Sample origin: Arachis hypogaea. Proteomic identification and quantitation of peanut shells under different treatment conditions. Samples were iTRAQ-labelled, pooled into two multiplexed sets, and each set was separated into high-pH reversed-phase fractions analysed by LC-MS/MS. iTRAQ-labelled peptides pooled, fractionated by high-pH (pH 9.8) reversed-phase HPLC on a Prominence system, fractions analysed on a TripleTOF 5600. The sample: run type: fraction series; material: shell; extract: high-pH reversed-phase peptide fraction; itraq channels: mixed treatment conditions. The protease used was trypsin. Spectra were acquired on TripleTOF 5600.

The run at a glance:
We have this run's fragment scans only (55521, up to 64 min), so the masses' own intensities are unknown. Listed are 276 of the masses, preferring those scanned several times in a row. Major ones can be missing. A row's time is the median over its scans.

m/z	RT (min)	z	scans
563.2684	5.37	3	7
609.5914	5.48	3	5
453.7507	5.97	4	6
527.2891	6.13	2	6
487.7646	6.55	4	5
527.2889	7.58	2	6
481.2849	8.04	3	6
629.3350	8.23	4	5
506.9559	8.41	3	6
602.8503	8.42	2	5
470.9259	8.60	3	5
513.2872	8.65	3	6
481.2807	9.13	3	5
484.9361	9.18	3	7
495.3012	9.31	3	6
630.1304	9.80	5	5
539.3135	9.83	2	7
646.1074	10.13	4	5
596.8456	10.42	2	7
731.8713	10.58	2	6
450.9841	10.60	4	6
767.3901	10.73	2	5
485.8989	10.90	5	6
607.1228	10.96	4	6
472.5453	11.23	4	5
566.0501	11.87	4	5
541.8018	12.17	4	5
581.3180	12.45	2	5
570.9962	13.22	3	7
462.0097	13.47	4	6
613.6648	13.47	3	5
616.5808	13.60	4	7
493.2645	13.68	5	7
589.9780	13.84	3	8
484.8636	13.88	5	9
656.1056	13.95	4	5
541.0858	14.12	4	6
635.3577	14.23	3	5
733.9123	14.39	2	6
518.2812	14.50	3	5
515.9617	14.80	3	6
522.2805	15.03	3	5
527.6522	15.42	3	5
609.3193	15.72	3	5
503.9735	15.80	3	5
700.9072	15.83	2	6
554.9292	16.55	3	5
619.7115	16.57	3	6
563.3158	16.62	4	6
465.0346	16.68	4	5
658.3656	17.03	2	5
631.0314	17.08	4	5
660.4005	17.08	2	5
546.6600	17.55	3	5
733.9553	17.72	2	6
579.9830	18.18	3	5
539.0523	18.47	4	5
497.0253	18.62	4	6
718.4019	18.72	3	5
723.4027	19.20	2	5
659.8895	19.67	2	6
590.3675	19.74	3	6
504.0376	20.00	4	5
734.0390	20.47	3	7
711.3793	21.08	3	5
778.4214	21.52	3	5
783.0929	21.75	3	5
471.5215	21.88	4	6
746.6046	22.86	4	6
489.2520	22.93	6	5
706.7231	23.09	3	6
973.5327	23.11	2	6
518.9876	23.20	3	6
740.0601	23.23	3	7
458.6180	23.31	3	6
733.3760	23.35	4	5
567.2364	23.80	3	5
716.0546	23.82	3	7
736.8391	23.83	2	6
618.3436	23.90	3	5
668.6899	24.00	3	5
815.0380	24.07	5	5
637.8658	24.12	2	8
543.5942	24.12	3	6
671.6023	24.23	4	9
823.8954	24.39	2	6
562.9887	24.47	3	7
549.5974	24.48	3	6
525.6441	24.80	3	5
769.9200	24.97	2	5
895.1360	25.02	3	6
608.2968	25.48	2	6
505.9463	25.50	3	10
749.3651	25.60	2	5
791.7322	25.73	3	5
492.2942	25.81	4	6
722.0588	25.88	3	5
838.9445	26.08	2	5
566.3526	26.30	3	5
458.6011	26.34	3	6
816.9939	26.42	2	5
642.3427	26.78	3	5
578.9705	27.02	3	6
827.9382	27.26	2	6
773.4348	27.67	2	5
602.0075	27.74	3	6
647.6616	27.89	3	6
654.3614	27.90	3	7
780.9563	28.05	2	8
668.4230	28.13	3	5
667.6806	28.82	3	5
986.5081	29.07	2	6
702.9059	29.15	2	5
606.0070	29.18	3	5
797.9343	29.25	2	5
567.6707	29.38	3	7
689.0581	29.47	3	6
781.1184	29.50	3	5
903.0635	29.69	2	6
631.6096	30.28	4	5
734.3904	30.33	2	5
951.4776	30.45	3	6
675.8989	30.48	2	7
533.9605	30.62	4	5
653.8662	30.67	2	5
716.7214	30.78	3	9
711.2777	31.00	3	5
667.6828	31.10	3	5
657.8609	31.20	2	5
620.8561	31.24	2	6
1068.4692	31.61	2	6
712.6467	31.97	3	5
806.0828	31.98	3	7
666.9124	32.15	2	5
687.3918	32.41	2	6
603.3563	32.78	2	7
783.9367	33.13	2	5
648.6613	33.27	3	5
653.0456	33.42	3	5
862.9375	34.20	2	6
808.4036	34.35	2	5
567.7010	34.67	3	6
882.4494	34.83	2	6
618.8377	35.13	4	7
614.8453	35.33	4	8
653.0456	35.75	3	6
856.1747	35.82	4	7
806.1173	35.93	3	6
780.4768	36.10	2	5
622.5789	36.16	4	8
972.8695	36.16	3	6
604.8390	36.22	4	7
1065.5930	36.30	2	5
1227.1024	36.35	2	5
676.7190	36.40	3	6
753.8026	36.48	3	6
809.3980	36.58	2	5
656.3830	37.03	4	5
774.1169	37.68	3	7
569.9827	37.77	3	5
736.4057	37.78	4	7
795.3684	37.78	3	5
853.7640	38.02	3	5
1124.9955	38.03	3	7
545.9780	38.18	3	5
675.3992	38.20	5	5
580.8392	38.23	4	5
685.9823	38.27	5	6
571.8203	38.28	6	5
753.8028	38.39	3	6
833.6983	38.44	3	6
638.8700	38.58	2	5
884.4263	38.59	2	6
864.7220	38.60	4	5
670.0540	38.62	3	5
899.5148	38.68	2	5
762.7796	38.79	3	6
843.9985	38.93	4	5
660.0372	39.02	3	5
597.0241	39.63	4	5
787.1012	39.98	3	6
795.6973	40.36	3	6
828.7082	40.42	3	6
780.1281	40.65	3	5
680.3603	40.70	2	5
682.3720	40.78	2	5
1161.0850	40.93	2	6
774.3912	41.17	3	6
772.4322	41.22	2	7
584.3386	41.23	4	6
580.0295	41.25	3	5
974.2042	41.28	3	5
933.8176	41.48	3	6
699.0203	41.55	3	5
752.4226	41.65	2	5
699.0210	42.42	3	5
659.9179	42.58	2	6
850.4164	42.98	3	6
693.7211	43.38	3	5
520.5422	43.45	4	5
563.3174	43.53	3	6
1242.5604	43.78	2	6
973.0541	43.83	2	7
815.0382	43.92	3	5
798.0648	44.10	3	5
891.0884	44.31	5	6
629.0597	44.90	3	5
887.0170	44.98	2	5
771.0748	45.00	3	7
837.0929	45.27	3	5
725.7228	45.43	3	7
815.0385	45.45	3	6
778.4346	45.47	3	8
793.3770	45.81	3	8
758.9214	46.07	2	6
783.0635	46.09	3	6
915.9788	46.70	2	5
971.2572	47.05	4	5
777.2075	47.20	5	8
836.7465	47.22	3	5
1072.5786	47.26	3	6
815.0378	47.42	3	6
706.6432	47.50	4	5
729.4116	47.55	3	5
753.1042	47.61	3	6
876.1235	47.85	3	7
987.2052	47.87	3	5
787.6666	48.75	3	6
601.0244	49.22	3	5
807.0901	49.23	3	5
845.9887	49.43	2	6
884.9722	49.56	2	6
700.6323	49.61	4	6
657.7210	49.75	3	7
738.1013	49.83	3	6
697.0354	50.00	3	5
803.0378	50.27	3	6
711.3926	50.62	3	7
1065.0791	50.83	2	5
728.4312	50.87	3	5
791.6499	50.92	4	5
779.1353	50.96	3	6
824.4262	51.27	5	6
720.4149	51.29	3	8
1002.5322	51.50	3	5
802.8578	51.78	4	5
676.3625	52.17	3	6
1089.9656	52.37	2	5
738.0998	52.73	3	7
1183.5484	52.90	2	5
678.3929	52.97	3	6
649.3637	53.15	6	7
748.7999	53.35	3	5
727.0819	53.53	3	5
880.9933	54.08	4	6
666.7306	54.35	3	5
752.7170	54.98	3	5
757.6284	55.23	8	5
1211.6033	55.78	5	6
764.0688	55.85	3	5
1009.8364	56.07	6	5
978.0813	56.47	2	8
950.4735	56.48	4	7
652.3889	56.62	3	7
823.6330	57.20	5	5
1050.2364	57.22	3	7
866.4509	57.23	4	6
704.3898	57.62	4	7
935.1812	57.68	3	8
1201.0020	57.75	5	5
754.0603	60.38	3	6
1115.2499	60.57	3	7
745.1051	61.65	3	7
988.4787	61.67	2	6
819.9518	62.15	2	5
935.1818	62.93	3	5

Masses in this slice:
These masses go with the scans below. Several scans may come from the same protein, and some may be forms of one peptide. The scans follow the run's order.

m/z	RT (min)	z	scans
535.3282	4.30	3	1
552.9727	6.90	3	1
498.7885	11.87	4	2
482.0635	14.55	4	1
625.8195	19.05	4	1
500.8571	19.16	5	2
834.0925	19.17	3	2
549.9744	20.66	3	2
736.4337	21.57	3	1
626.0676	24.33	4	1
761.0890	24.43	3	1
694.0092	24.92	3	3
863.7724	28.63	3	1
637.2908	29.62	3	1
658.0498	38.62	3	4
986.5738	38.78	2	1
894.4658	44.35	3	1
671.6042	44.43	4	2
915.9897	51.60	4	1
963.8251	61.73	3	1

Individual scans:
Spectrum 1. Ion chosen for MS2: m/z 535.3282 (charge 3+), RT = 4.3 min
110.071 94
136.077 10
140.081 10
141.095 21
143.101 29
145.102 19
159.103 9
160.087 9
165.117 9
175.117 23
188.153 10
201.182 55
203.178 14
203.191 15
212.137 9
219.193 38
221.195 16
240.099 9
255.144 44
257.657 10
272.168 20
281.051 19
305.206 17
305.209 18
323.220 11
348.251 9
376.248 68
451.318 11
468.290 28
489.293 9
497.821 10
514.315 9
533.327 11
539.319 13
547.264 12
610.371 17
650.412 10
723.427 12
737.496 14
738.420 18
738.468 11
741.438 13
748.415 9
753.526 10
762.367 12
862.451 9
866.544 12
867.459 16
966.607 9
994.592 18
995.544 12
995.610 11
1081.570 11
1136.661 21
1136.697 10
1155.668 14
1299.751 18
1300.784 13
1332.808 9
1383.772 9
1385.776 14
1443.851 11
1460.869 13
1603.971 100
Plausible peptides: {"(itraq8)-K(itraq8)EQAAPVPR": "very high, 99%"}
Protein: 2-oxoglutarate dehydrogenase, mitochondrial (Ahy_A04g017206, A0A445DAD3)
What each peak is: 175.117 is y(1), 272.168 is y(2), 468.290 is y(4), 539.319 is y(5), 610.371 is y(6), 738.420 is y(7), 867.459 is y(8), 737.496 is b(1), 866.544 is b(2), 994.592 is b(3), 533.327 is b(4)(2+), 1136.697 is b(5), 1332.808 is b(7), 255.144 is y(2)-NH3, 489.293 is b(3)-NH3(2+), 966.607 is a(3), 1603.971 is precursor, 305.209 is tag ion

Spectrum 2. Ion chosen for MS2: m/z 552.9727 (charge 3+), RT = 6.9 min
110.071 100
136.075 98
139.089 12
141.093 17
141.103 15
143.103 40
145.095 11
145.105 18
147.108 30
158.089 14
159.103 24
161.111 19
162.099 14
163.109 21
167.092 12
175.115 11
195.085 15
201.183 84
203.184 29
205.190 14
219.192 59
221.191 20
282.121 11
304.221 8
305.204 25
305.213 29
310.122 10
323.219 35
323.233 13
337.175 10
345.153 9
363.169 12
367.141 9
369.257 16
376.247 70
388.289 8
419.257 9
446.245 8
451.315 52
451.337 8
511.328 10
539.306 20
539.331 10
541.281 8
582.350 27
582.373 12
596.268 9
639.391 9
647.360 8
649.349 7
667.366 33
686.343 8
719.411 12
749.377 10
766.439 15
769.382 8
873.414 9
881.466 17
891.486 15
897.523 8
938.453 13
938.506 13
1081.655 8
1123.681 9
Plausible peptides: {"(itraq8)-AYQVN(deam)GHMK(itraq8)": "very high, 98%"}
Protein: 2-oxoglutarate dehydrogenase, mitochondrial (Ahy_A04g017206, A0A445DAD3)
What each peak is: 451.315 is y(1), 582.350 is y(2), 719.411 is y(3), 446.245 is y(5)(2+), 376.247 is b(1), 539.306 is b(2), 667.366 is b(3), 766.439 is b(4), 881.466 is b(5), 938.506 is b(6), 649.349 is b(3)-H2O, 511.328 is a(2), 110.071 is imm H, 136.075 is imm Y, 305.213 is tag ion

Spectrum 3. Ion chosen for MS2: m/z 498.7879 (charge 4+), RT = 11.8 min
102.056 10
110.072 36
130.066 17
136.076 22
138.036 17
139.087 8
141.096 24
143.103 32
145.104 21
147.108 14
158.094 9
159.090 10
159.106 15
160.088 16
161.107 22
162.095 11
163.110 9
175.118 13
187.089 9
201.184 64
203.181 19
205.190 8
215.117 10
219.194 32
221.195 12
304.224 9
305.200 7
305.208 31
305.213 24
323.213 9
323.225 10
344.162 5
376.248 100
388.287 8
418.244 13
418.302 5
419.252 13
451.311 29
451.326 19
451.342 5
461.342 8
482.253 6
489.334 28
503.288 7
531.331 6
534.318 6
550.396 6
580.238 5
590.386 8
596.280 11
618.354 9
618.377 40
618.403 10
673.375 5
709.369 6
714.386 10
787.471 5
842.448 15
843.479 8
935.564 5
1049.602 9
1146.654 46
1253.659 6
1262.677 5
Plausible peptides: {"(itraq8)-ALEIDPNNRDVK(itraq8)": "very high, 99%"}
Protein: peptidylprolyl isomerase (Ahy_A09g045817, A0A445BN90)
What each peak is: 451.311 is y(1), 550.396 is y(2), 935.564 is y(5), 1049.602 is y(6), 1146.654 is y(7), 376.248 is b(1), 489.334 is b(2), 618.377 is b(3), 461.342 is a(2), 590.386 is a(3), 102.056 is imm E, 305.213 is tag ion

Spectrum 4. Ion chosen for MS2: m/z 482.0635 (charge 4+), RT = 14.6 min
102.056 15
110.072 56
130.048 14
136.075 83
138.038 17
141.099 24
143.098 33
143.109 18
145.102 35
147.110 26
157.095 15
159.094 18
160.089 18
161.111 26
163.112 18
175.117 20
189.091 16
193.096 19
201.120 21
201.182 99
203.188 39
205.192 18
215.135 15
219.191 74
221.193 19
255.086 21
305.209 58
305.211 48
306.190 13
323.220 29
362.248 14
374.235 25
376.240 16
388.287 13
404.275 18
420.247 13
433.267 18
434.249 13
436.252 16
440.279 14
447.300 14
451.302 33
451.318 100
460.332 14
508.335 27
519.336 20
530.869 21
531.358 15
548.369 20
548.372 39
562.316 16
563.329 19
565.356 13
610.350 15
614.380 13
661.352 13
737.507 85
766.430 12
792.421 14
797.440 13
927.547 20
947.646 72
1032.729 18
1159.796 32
Plausible peptides: {"(itraq8)-K(itraq8)PLIVMSPK(itraq8)": "very high, 98%"}
Protein: 2-oxoglutarate dehydrogenase, mitochondrial (Ahy_A04g017206, A0A445DAD3)
What each peak is: 451.318 is y(1), 548.372 is y(2), 766.430 is y(4), 433.267 is y(5)(2+), 737.507 is b(1), 947.646 is b(3), 530.869 is b(4)(2+), 1159.796 is b(5), 305.211 is tag ion

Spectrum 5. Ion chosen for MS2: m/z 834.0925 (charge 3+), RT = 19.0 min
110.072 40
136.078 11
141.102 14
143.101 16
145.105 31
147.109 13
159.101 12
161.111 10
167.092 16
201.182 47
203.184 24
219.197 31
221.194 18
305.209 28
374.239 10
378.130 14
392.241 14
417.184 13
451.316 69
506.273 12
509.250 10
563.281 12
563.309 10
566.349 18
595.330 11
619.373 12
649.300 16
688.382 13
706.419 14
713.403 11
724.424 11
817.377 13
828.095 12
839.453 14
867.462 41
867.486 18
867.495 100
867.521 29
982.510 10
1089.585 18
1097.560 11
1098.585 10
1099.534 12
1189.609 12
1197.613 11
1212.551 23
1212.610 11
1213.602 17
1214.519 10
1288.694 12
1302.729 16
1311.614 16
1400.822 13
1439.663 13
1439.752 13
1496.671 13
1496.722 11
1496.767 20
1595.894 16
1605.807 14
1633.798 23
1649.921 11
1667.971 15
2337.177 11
Plausible peptides: {"(itraq8)-SNLSEFDDVQGHPGFDK(itraq8)": "very high, 99%"}
Protein: 2-oxoglutarate dehydrogenase, mitochondrial (Ahy_A04g017206, A0A445DAD3)
What each peak is: 451.316 is y(1), 566.349 is y(2), 713.403 is y(3), 867.486 is y(5), 1189.609 is y(8), 1288.694 is y(9), 392.241 is b(1), 619.373 is b(3), 982.510 is b(6), 1097.560 is b(7), 1212.551 is b(8), 1311.614 is b(9), 1496.722 is b(11), 1633.798 is b(12), 817.377 is b(12)(2+), 688.382 is b(4)-H2O, 828.095 is precursor-H2O(3+), 378.130 is internal FDD, 110.072 is imm H, 305.209 is tag ion

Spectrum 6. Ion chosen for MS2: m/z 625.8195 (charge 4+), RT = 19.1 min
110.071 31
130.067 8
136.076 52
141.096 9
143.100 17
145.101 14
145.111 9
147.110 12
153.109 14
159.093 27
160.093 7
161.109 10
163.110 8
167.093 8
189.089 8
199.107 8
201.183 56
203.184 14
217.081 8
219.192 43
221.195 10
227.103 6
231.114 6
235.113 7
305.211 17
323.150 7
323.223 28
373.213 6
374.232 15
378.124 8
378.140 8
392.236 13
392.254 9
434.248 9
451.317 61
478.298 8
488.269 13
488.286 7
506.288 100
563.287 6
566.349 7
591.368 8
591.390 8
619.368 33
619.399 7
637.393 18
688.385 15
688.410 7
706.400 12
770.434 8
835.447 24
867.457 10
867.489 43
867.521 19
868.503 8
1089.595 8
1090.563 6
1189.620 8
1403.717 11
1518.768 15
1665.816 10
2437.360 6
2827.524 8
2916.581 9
Same neutral mass as scan 5, at another charge and at about the same time. Shared peaks include that scan's b(3), y(1), y(2), y(5) and y(8).
Plausible peptides: {"(itraq8)-SNLSEFDDVQGHPGFDK(itraq8)": "very high, 99%"}
Protein: 2-oxoglutarate dehydrogenase, mitochondrial (Ahy_A04g017206, A0A445DAD3)
What each peak is: 451.317 is y(1), 566.349 is y(2), 770.434 is y(4), 867.489 is y(5), 434.248 is y(5)(2+), 1189.620 is y(8), 1403.717 is y(10), 1518.768 is y(11), 1665.816 is y(12), 506.288 is b(2), 619.368 is b(3), 706.400 is b(4), 835.447 is b(5), 488.269 is b(2)-H2O, 688.385 is b(4)-H2O, 478.298 is a(2), 591.368 is a(3), 189.089 is internal SE-CO, 217.081 is internal SE, 110.071 is imm H, 305.211 is tag ion

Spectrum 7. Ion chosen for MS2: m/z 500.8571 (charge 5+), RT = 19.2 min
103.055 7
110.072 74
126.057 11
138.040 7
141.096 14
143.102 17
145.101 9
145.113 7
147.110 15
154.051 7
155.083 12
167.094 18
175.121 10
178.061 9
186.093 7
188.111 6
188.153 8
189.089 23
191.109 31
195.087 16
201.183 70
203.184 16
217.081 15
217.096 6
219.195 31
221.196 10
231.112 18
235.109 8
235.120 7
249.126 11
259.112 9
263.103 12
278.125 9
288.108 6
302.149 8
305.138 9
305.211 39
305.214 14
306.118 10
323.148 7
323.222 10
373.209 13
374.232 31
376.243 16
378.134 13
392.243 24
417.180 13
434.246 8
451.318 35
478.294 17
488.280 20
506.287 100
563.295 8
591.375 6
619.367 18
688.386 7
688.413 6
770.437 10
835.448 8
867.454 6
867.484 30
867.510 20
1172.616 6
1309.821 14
Same neutral mass as scan 6, in a different charge state and at about the same time. Recurring here: scan 6's b(2), b(3), b(5), y(1), y(4), y(5) and y(5)(2+).
Plausible peptides: {"(itraq8)-SNLSEFDDVQGHPGFDK(itraq8)": "high, 90%"}
Protein: 2-oxoglutarate dehydrogenase, mitochondrial (Ahy_A04g017206, A0A445DAD3)
What each peak is: 451.318 is y(1), 770.437 is y(4), 867.484 is y(5), 434.246 is y(5)(2+), 392.243 is b(1), 506.287 is b(2), 619.367 is b(3), 835.448 is b(5), 488.280 is b(2)-H2O, 688.386 is b(4)-H2O, 478.294 is a(2), 591.375 is a(3), 302.149 is internal PGF, 323.148 is internal QGH, 110.072 is imm H, 305.211 is tag ion

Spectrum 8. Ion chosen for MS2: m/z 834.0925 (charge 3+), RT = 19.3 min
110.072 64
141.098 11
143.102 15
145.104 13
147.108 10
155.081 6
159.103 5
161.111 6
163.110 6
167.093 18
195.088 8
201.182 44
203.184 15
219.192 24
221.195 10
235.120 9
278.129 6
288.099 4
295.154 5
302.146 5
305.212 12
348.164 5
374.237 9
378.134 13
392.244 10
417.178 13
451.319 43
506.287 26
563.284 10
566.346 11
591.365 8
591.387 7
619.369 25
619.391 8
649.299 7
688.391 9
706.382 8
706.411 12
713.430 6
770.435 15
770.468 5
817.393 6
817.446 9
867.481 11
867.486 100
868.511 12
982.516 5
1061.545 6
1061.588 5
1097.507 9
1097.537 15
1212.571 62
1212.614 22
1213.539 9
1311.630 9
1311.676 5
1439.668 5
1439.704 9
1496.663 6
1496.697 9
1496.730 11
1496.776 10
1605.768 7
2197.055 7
The same precursor as scan 5 and at about the same time. The peaks in common include scan 5's b(7), b(8), b(9), b(11), b(12)(2+), y(1), y(2) and y(5).
Plausible peptides: {"(itraq8)-SNLSEFDDVQGHPGFDK(itraq8)": "very high, 99%"}
Protein: 2-oxoglutarate dehydrogenase, mitochondrial (Ahy_A04g017206, A0A445DAD3)
What each peak is: 451.319 is y(1), 566.346 is y(2), 770.435 is y(4), 867.486 is y(5), 1061.588 is y(7), 392.244 is b(1), 506.287 is b(2), 619.369 is b(3), 706.411 is b(4), 982.516 is b(6), 1097.537 is b(7), 1212.571 is b(8), 1311.630 is b(9), 1439.704 is b(10), 1496.730 is b(11), 817.393 is b(12)(2+), 688.391 is b(4)-H2O, 817.446 is b(5)-H2O, 591.387 is a(3), 155.081 is internal PG, 167.093 is internal GH-CO, 195.088 is internal GH, 235.120 is internal HP, 417.178 is internal PGFD, 110.072 is imm H, 305.212 is tag ion

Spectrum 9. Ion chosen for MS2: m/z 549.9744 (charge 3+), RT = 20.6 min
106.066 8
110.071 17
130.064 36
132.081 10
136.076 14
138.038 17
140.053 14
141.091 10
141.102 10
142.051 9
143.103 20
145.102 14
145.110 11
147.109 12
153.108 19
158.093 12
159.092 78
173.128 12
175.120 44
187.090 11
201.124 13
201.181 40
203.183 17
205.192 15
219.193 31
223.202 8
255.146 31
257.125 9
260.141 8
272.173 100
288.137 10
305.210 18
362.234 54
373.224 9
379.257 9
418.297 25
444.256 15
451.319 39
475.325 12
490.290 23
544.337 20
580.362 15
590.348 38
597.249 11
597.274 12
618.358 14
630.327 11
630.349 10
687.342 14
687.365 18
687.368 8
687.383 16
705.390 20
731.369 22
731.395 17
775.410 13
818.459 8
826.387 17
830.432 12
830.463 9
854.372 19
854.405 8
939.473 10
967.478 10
Plausible peptides: {"(itraq8)-GQQSLVTWATPR": "very high, 99%"}
Protein: non-specific serine/threonine protein kinase (Ahy_A09g045173, A0A445BLR1)
What each peak is: 175.120 is y(1), 272.173 is y(2), 373.224 is y(3), 444.256 is y(4), 630.327 is y(5), 731.395 is y(6), 830.463 is y(7), 362.234 is b(1), 490.290 is b(2), 618.358 is b(3), 705.390 is b(4), 818.459 is b(5), 158.093 is y(1)-NH3, 255.146 is y(2)-NH3, 687.368 is b(4)-H2O, 590.348 is a(3), 173.128 is internal SL-CO, 201.124 is internal SL, 257.125 is internal QQ, 260.141 is internal TW-CO, 288.137 is internal TW, 159.092 is imm W

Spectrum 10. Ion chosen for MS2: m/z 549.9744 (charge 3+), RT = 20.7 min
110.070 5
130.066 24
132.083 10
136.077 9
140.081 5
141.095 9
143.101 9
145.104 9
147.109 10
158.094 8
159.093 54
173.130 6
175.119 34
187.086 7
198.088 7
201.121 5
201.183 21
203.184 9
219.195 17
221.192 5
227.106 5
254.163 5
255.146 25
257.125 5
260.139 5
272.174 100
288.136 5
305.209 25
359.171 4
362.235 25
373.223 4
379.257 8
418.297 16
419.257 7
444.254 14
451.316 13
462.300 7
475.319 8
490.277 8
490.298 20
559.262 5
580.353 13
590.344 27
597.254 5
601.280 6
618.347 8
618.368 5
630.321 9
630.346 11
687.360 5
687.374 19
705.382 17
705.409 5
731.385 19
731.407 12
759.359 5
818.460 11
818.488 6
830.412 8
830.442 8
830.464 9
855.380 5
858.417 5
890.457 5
Same precursor as scan 9 and at about the same time. Recurring here: that scan's b(3), b(4), b(5), y(1), y(2), y(3), y(4) and y(6).
Plausible peptides: {"(itraq8)-GQQSLVTWATPR": "very high, 99%"}
Protein: non-specific serine/threonine protein kinase (Ahy_A09g045173, A0A445BLR1)
What each peak is: 175.119 is y(1), 272.174 is y(2), 373.223 is y(3), 444.254 is y(4), 630.346 is y(5), 731.385 is y(6), 830.442 is y(7), 362.235 is b(1), 490.298 is b(2), 618.347 is b(3), 705.382 is b(4), 818.460 is b(5), 158.094 is y(1)-NH3, 254.163 is y(2)-H2O, 255.146 is y(2)-NH3, 687.374 is b(4)-H2O, 462.300 is a(2), 173.130 is internal SL-CO, 201.121 is internal SL, 257.125 is internal QQ, 260.139 is internal TW-CO, 288.136 is internal TW, 359.171 is internal TWA, 159.093 is imm W

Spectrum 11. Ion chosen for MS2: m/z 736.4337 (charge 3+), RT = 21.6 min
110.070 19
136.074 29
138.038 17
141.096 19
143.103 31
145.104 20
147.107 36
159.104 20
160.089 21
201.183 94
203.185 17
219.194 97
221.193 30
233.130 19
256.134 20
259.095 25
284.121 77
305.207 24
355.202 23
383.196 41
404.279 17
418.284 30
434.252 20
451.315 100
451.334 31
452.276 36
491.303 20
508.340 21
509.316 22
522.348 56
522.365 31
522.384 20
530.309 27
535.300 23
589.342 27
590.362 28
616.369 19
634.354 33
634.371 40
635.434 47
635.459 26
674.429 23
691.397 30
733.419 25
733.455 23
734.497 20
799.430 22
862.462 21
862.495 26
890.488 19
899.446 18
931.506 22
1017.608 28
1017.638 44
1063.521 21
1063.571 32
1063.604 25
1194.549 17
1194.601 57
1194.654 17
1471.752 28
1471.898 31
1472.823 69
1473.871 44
Plausible peptides: {"(itraq8)-SLYPYVTGTSVVALK(itraq8) selected as M+1": "very low, 35%"}
Protein: Proteasome subunit beta (Ahy_A09g044335, A0A445BJX1), if the peptide is right
What each peak is: 451.315 is y(1), 635.434 is y(3), 734.497 is y(4), 590.362 is y(9)(2+), 136.074 is imm Y

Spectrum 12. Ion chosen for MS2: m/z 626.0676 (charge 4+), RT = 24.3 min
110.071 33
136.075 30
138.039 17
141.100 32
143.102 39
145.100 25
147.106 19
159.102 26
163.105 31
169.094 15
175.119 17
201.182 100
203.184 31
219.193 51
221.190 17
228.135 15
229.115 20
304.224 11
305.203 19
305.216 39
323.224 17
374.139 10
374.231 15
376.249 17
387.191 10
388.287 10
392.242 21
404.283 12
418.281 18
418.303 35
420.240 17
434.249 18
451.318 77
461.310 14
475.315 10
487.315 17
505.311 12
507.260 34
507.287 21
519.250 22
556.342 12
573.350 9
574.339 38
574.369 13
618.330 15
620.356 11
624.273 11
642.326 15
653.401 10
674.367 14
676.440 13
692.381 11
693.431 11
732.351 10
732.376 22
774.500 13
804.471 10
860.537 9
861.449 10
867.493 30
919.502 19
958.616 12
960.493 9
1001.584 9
Plausible peptides: {"(itraq8)-SN(deam)LSEFDDVQGHPGFDK(itraq8)": "very low, 25%"}
Protein: 2-oxoglutarate dehydrogenase, mitochondrial (Ahy_A04g017206, A0A445DAD3), if the peptide is right
What each peak is: 451.318 is y(1), 867.493 is y(5), 434.249 is y(5)(2+), 392.242 is b(1), 620.356 is b(3), 110.071 is imm H

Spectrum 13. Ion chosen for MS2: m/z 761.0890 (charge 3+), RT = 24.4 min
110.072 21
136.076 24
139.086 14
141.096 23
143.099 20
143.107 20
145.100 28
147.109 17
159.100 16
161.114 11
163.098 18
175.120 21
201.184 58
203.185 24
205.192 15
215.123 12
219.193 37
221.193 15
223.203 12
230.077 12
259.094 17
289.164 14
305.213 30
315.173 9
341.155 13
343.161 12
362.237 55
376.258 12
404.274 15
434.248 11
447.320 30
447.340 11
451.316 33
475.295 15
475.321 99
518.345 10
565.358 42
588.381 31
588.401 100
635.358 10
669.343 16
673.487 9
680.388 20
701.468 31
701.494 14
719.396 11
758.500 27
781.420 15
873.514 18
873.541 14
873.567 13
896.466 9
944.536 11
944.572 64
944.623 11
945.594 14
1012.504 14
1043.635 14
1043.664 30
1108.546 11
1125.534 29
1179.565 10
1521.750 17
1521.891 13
Plausible peptides: {"(itraq8)-GILIGN(deam)AVINDDTDNK(itraq8)": "very high, 99%"}
Protein: Carboxypeptidase (Ahy_A03g016013, A0A445E1T5)
What each peak is: 451.316 is y(1), 565.358 is y(2), 680.388 is y(3), 781.420 is y(4), 896.466 is y(5), 1125.534 is y(7), 669.343 is y(9)(2+), 362.237 is b(1), 475.321 is b(2), 588.401 is b(3), 701.494 is b(4), 758.500 is b(5), 873.541 is b(6), 944.572 is b(7), 1043.635 is b(8), 447.320 is a(2), 673.487 is a(4), 230.077 is internal ND, 343.161 is internal IND, 305.213 is tag ion

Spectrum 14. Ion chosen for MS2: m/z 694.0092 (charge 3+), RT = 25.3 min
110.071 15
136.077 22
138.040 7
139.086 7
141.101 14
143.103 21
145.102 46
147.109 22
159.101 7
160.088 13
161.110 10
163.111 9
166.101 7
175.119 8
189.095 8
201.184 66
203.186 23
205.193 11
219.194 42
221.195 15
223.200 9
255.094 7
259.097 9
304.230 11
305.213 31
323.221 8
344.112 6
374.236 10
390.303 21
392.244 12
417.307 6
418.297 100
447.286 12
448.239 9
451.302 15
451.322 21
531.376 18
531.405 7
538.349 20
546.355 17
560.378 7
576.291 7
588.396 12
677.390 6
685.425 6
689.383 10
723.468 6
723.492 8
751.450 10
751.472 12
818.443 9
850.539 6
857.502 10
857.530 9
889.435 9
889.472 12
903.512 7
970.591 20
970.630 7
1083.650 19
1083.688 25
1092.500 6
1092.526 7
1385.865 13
Plausible peptides: {"(itraq8)-SLGDGDGGEVAELQWSR": "high, 90%"}
Protein: Plant/T31B5-30 protein (Ahy_B03g066636, A0A445A4K6)
What each peak is: 175.119 is y(1), 448.239 is y(3), 576.291 is y(4), 689.383 is y(5), 889.435 is y(7), 392.244 is b(1), 677.390 is b(4), 1092.500 is b(9), 305.213 is tag ion
Apparently also in the isolation window: (itraq8)-LLGYVSK(itraq8) (2+), giving 451.322 is y(1), 538.349 is y(2), 751.472 is b(4), 850.539 is b(5), 857.502 is y(5), 970.591 is y(6)

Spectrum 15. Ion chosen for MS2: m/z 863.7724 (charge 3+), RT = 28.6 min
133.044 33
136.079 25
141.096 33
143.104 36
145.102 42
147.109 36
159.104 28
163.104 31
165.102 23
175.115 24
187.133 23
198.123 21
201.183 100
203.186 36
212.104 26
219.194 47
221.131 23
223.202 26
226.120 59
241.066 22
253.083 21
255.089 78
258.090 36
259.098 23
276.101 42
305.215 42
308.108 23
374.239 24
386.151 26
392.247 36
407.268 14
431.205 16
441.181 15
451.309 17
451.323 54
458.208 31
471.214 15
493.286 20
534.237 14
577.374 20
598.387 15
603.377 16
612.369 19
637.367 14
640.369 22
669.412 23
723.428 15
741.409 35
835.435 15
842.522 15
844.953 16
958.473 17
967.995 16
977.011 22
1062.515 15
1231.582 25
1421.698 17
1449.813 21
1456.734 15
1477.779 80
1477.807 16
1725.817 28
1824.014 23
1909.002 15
Plausible peptides: {"(itraq8)-STFTC(cam)SGK(itraq8)PNYTITFC(cam)P": "very high, 99%"}
Protein: Thaumatin-like protein (Ahy_A02g005535, A0A445E7E4)
What each peak is: 276.101 is y(2), 392.247 is b(1), 493.286 is b(2), 640.369 is b(3), 741.409 is b(4), 1477.779 is b(8), 844.953 is b(10)(2+), 977.011 is b(12)(2+), 258.090 is y(2)-H2O, 967.995 is b(12)-H2O(2+), 612.369 is a(3), 133.044 is imm C(cam), 305.215 is tag ion

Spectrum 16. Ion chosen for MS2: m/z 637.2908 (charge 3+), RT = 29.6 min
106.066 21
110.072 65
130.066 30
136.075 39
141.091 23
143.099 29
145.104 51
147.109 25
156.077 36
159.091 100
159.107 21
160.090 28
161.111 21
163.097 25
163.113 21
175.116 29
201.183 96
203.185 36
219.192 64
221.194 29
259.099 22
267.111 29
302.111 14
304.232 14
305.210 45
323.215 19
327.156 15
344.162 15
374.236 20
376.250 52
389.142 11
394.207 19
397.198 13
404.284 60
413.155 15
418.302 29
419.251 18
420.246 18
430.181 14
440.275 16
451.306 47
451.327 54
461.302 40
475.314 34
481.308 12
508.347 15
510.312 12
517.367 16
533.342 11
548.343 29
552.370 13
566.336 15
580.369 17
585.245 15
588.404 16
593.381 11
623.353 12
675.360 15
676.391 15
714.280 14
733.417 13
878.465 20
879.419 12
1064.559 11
Plausible peptides: {"(itraq8)-VGSQSN(deam)WMEWDQH selected as M+1": "high, 90%"}
Protein: DUF3700 domain-containing protein (Ahy_A08g040233, A0A445BYK5)
What each peak is: 156.077 is y(1), 585.245 is y(4), 714.280 is y(5), 404.284 is b(1), 461.302 is b(2), 548.343 is b(3), 676.391 is b(4), 878.465 is b(6), 267.111 is y(2)-NH3, 110.072 is imm H, 159.091 is imm W

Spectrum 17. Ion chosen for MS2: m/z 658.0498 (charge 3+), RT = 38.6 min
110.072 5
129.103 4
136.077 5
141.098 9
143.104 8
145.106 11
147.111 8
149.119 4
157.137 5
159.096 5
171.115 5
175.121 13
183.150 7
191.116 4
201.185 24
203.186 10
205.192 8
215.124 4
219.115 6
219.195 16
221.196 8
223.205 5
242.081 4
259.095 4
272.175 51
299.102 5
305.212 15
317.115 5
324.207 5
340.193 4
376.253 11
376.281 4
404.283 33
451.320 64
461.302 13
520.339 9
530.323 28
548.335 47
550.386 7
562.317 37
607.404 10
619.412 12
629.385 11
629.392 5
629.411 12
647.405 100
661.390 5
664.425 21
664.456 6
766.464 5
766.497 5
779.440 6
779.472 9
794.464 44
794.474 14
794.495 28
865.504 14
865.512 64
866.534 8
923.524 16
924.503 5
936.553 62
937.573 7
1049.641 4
Plausible peptides: {"(itraq8)-VGSVFAALGSDGGVK(itraq8)": "very high, 99%"}
Protein: DUF3700 domain-containing protein (Ahy_A08g040233, A0A445BYK5)
What each peak is: 451.320 is y(1), 550.386 is y(2), 607.404 is y(3), 664.425 is y(4), 779.472 is y(5), 923.524 is y(7), 404.283 is b(1), 461.302 is b(2), 548.335 is b(3), 647.405 is b(4), 794.474 is b(5), 865.512 is b(6), 936.553 is b(7), 1049.641 is b(8), 324.207 is y(4)-NH3(2+), 530.323 is b(3)-H2O, 629.392 is b(4)-H2O, 376.281 is a(1), 520.339 is a(3), 619.412 is a(4), 171.115 is internal LG, 219.115 is internal FA, 305.212 is tag ion

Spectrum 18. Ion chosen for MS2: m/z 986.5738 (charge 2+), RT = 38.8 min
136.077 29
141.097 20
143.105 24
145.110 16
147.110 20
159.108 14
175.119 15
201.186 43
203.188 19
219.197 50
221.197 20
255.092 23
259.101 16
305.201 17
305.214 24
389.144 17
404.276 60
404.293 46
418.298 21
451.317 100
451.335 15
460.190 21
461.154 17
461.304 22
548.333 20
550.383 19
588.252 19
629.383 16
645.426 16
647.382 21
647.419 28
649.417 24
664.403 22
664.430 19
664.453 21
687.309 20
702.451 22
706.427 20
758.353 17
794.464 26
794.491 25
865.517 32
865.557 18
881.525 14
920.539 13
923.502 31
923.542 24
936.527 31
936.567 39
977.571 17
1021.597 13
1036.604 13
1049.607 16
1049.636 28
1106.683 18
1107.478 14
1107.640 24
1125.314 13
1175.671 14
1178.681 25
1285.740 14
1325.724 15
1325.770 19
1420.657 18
Same neutral mass as scan 17, in a different charge state and at about the same time. Recurring here: scan 17's b(2), b(3), b(5), b(6), b(8), y(1), y(2) and y(4).
Plausible peptides: {"(itraq8)-VGSVFAALGSDGGVK(itraq8)": "very high, 99%"}
Protein: DUF3700 domain-containing protein (Ahy_A08g040233, A0A445BYK5)
What each peak is: 451.317 is y(1), 550.383 is y(2), 664.430 is y(4), 923.502 is y(7), 1036.604 is y(8), 1107.640 is y(9), 1178.681 is y(10), 1325.724 is y(11), 404.276 is b(1), 461.304 is b(2), 548.333 is b(3), 794.464 is b(5), 865.517 is b(6), 936.527 is b(7), 1049.636 is b(8), 629.383 is b(4)-H2O, 1175.671 is b(10)-H2O, 977.571 is precursor-H2O(2+), 305.214 is tag ion

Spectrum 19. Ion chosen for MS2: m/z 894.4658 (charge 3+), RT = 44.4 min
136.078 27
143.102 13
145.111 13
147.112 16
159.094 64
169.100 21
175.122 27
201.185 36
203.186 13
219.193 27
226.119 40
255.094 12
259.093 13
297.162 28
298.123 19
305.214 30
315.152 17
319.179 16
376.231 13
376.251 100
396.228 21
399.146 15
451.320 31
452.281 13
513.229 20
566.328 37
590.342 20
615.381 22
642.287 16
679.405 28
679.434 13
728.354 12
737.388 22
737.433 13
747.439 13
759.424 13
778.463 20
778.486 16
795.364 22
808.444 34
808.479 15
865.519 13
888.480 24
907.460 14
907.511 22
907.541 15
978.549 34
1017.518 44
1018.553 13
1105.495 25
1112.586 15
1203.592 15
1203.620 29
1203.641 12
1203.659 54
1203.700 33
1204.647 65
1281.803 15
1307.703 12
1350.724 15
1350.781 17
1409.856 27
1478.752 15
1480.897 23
Plausible peptides: {"(itraq8)-APAASGEEWQFPQAVAFSASGIR": "very high, 99%"}
Protein: BEACH-type PH domain-containing protein (Ahy_B04g071766, A0A444ZLJ8)
What each peak is: 175.122 is y(1), 737.388 is y(7), 808.444 is y(8), 907.511 is y(9), 978.549 is y(10), 1203.641 is y(12), 1350.724 is y(13), 1478.752 is y(14), 376.251 is b(1), 615.381 is b(4), 759.424 is b(6), 888.480 is b(7), 1017.518 is b(8), 1203.592 is b(9), 396.228 is internal PQAV, 513.229 is internal PAASGE, 159.094 is imm W, 305.214 is tag ion

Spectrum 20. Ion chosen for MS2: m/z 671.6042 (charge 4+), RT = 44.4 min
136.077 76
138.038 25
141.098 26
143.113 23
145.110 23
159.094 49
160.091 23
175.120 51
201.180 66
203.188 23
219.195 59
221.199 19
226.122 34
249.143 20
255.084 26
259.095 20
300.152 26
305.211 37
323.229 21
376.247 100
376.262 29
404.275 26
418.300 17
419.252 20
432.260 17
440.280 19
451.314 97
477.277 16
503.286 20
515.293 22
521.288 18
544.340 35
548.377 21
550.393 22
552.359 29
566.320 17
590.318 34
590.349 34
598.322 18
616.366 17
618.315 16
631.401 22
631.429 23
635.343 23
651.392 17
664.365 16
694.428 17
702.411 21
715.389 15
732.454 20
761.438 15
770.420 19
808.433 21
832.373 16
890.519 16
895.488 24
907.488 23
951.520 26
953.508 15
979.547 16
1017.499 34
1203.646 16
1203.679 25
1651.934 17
Plausible peptides: {"(itraq8)-APAASGEEWQFPQAVAFSASGIR selected as M+2": "very high, 98%"}
Protein: BEACH-type PH domain-containing protein (Ahy_B04g071766, A0A444ZLJ8)
What each peak is: 175.120 is y(1), 432.260 is y(4), 503.286 is y(5), 590.318 is y(6), 808.433 is y(8), 907.488 is y(9), 1203.646 is y(12), 376.247 is b(1), 544.340 is b(3), 702.411 is b(5), 1017.499 is b(8), 159.094 is imm W, 305.211 is tag ion

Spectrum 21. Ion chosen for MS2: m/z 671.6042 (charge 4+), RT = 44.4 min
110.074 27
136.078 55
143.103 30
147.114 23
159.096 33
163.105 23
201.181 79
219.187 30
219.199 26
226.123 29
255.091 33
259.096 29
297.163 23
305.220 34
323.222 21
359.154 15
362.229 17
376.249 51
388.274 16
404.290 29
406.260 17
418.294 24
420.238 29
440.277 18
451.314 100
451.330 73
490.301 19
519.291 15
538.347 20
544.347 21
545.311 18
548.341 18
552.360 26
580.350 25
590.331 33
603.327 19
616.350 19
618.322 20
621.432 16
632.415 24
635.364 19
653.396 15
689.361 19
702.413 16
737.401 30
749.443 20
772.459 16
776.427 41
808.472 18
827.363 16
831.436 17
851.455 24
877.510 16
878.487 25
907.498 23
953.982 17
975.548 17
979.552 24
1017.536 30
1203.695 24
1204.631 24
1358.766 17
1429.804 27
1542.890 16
Plausible peptides: {"(itraq8)-APAASGEEWQFPQAVAFSASGIR selected as M+2": "low, 60%", "(itraq8)-APAASGEEWQFPQ(deam)AVAFSASGIR selected as M+1": "very low, 5%"}
Either deamidation, or the instrument picked a heavier isotope.
Protein: BEACH-type PH domain-containing protein (Ahy_B04g071766, A0A444ZLJ8), if the peptide is right
What each peak is under the best match: 590.331 is y(6), 737.401 is y(7), 907.498 is y(9), 376.249 is b(1), 544.347 is b(3), 702.413 is b(5), 1017.536 is b(8), 159.096 is imm W

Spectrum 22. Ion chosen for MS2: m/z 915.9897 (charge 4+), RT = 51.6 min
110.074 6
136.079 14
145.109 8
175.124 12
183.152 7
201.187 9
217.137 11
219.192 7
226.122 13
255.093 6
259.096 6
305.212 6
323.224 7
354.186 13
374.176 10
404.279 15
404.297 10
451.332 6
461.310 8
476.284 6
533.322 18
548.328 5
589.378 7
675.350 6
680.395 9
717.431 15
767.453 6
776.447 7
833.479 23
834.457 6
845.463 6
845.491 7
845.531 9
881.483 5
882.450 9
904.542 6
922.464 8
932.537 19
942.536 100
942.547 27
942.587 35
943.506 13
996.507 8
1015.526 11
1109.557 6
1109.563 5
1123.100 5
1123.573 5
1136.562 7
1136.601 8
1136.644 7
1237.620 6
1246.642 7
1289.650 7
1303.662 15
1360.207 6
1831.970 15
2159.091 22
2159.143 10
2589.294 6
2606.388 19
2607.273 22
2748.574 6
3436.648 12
Plausible peptides: {"(itraq8)-VEFSN(deam)NLQILDLSHNEIYGNIPQQLTTVR": "moderate, 70%", "(itraq8)-VEFSNN(deam)LQILDLSHNEIYGNIPQQLTTVR": "very low, 25%"}
Positional isomers that this scan does not fully resolve.
Protein: Leucine-rich repeat-containing N-terminal plant-type domain-containing protein (Ahy_B03g062141, A0A444ZT34)
What each peak is under the best match: 476.284 is y(4), 589.378 is y(5), 717.431 is y(6), 845.491 is y(7), 942.536 is y(8), 404.279 is b(1), 533.322 is b(2), 680.395 is b(3), 882.450 is b(5), 996.507 is b(6), 1109.563 is b(7), 1237.620 is b(8), 1015.526 is b(15)(2+), 2159.091 is b(16), 1136.601 is b(17)(2+), 1246.642 is b(19)(2+), 1303.662 is b(20)(2+), 1360.207 is b(21)(2+), 2589.294 is b(20)-NH3, 110.074 is imm H, 305.212 is tag ion

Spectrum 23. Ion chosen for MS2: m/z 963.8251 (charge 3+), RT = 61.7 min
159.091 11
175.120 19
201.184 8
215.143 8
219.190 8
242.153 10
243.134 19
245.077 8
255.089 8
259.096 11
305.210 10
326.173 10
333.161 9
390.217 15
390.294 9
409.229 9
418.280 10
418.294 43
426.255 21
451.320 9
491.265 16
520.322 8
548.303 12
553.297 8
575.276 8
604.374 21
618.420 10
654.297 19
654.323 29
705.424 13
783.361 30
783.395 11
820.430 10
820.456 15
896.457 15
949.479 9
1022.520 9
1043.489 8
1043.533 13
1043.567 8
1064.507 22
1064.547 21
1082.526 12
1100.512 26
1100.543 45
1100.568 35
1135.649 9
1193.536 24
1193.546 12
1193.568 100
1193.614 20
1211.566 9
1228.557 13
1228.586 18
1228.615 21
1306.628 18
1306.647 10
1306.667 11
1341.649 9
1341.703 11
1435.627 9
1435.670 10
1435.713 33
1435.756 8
Plausible peptides: {"(itraq8)-LWTDEDEIELLQGFLEYTSQR": "very high, 99%"}
Protein: Glabrous enhancer-binding protein-like DBD domain-containing protein (Ahy_B06g081168, A0A444YKD7)
What each peak is: 175.120 is y(1), 390.217 is y(3), 491.265 is y(4), 654.323 is y(5), 783.361 is y(6), 896.457 is y(7), 1043.533 is y(8), 1100.543 is y(9), 1228.586 is y(10), 1341.703 is y(11), 418.294 is b(1), 604.374 is b(2), 705.424 is b(3), 820.456 is b(4), 949.479 is b(5), 1064.507 is b(6), 1193.568 is b(7), 1306.647 is b(8), 1435.670 is b(9), 1082.526 is y(9)-H2O, 1211.566 is y(10)-NH3, 783.395 is y(13)-H2O(2+), 242.153 is internal LQ, 243.134 is internal EI, 245.077 is internal DE, 159.091 is imm W

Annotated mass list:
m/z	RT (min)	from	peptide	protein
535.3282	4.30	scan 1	(itraq8)-K(itraq8)EQAAPVPR	2-oxoglutarate dehydrogenase, mitochondrial (A0A445DAD3)
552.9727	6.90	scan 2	(itraq8)-AYQVN(deam)GHMK(itraq8)	2-oxoglutarate dehydrogenase, mitochondrial (A0A445DAD3)
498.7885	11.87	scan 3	(itraq8)-ALEIDPNNRDVK(itraq8)	peptidylprolyl isomerase (A0A445BN90)
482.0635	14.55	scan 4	(itraq8)-K(itraq8)PLIVMSPK(itraq8)	2-oxoglutarate dehydrogenase, mitochondrial (A0A445DAD3)
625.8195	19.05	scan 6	(itraq8)-SNLSEFDDVQGHPGFDK(itraq8)	2-oxoglutarate dehydrogenase, mitochondrial (A0A445DAD3)
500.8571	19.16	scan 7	(itraq8)-SNLSEFDDVQGHPGFDK(itraq8)	2-oxoglutarate dehydrogenase, mitochondrial (A0A445DAD3)
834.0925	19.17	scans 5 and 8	(itraq8)-SNLSEFDDVQGHPGFDK(itraq8)	2-oxoglutarate dehydrogenase, mitochondrial (A0A445DAD3)
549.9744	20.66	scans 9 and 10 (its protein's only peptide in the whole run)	(itraq8)-GQQSLVTWATPR	non-specific serine/threonine protein kinase (A0A445BLR1) (rests on one peptide)
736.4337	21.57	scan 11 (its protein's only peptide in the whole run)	(itraq8)-SLYPYVTGTSVVALK(itraq8) selected as M+1 (only a guess)	Proteasome subunit beta (A0A445BJX1), if the peptide is right (rests on one peptide)
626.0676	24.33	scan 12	(itraq8)-SN(deam)LSEFDDVQGHPGFDK(itraq8) (only a guess)	2-oxoglutarate dehydrogenase, mitochondrial (A0A445DAD3), if the peptide is right
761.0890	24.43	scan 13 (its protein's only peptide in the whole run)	(itraq8)-GILIGN(deam)AVINDDTDNK(itraq8)	Carboxypeptidase (A0A445E1T5) (rests on one peptide)
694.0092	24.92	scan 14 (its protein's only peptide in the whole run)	(itraq8)-SLGDGDGGEVAELQWSR	Plant/T31B5-30 protein (A0A445A4K6) (rests on one peptide)
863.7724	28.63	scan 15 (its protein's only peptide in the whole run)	(itraq8)-STFTC(cam)SGK(itraq8)PNYTITFC(cam)P	Thaumatin-like protein (A0A445E7E4) (rests on one peptide)
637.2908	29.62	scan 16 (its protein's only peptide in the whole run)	(itraq8)-VGSQSN(deam)WMEWDQH selected as M+1	DUF3700 domain-containing protein (A0A445BYK5) (rests on one peptide)
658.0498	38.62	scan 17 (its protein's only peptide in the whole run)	(itraq8)-VGSVFAALGSDGGVK(itraq8)	DUF3700 domain-containing protein (A0A445BYK5) (rests on one peptide)
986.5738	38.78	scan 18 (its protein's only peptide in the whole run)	(itraq8)-VGSVFAALGSDGGVK(itraq8)	DUF3700 domain-containing protein (A0A445BYK5) (rests on one peptide)
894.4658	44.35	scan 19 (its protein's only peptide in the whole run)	(itraq8)-APAASGEEWQFPQAVAFSASGIR	BEACH-type PH domain-containing protein (A0A444ZLJ8) (rests on one peptide)
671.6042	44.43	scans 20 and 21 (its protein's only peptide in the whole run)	(itraq8)-APAASGEEWQFPQAVAFSASGIR selected as M+2	BEACH-type PH domain-containing protein (A0A444ZLJ8) (rests on one peptide)
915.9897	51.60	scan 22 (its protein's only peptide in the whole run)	(itraq8)-VEFSN(deam)NLQILDLSHNEIYGNIPQQLTTVR (site uncertain)	Leucine-rich repeat-containing N-terminal plant-type domain-containing protein (A0A444ZT34) (rests on one peptide)
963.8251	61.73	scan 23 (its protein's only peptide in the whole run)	(itraq8)-LWTDEDEIELLQGFLEYTSQR	Glabrous enhancer-binding protein-like DBD domain-containing protein (A0A444YKD7) (rests on one peptide)

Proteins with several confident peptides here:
- Scans 1, 2, 4, 5, 6, 7 and 8: 4 peptides of 2-oxoglutarate dehydrogenase, mitochondrial (Ahy_A04g017206, A0A445DAD3). These scans cover residues 56-64, 136-144, 866-874 and 884-900 of its 1051 residues. Scan 12 may belong here too.
- Scans 16, 17 and 18: 2 peptides of DUF3700 domain-containing protein (Ahy_A08g040233, A0A445BYK5). These scans cover residues 145-159 and 243-255 of its 255 residues.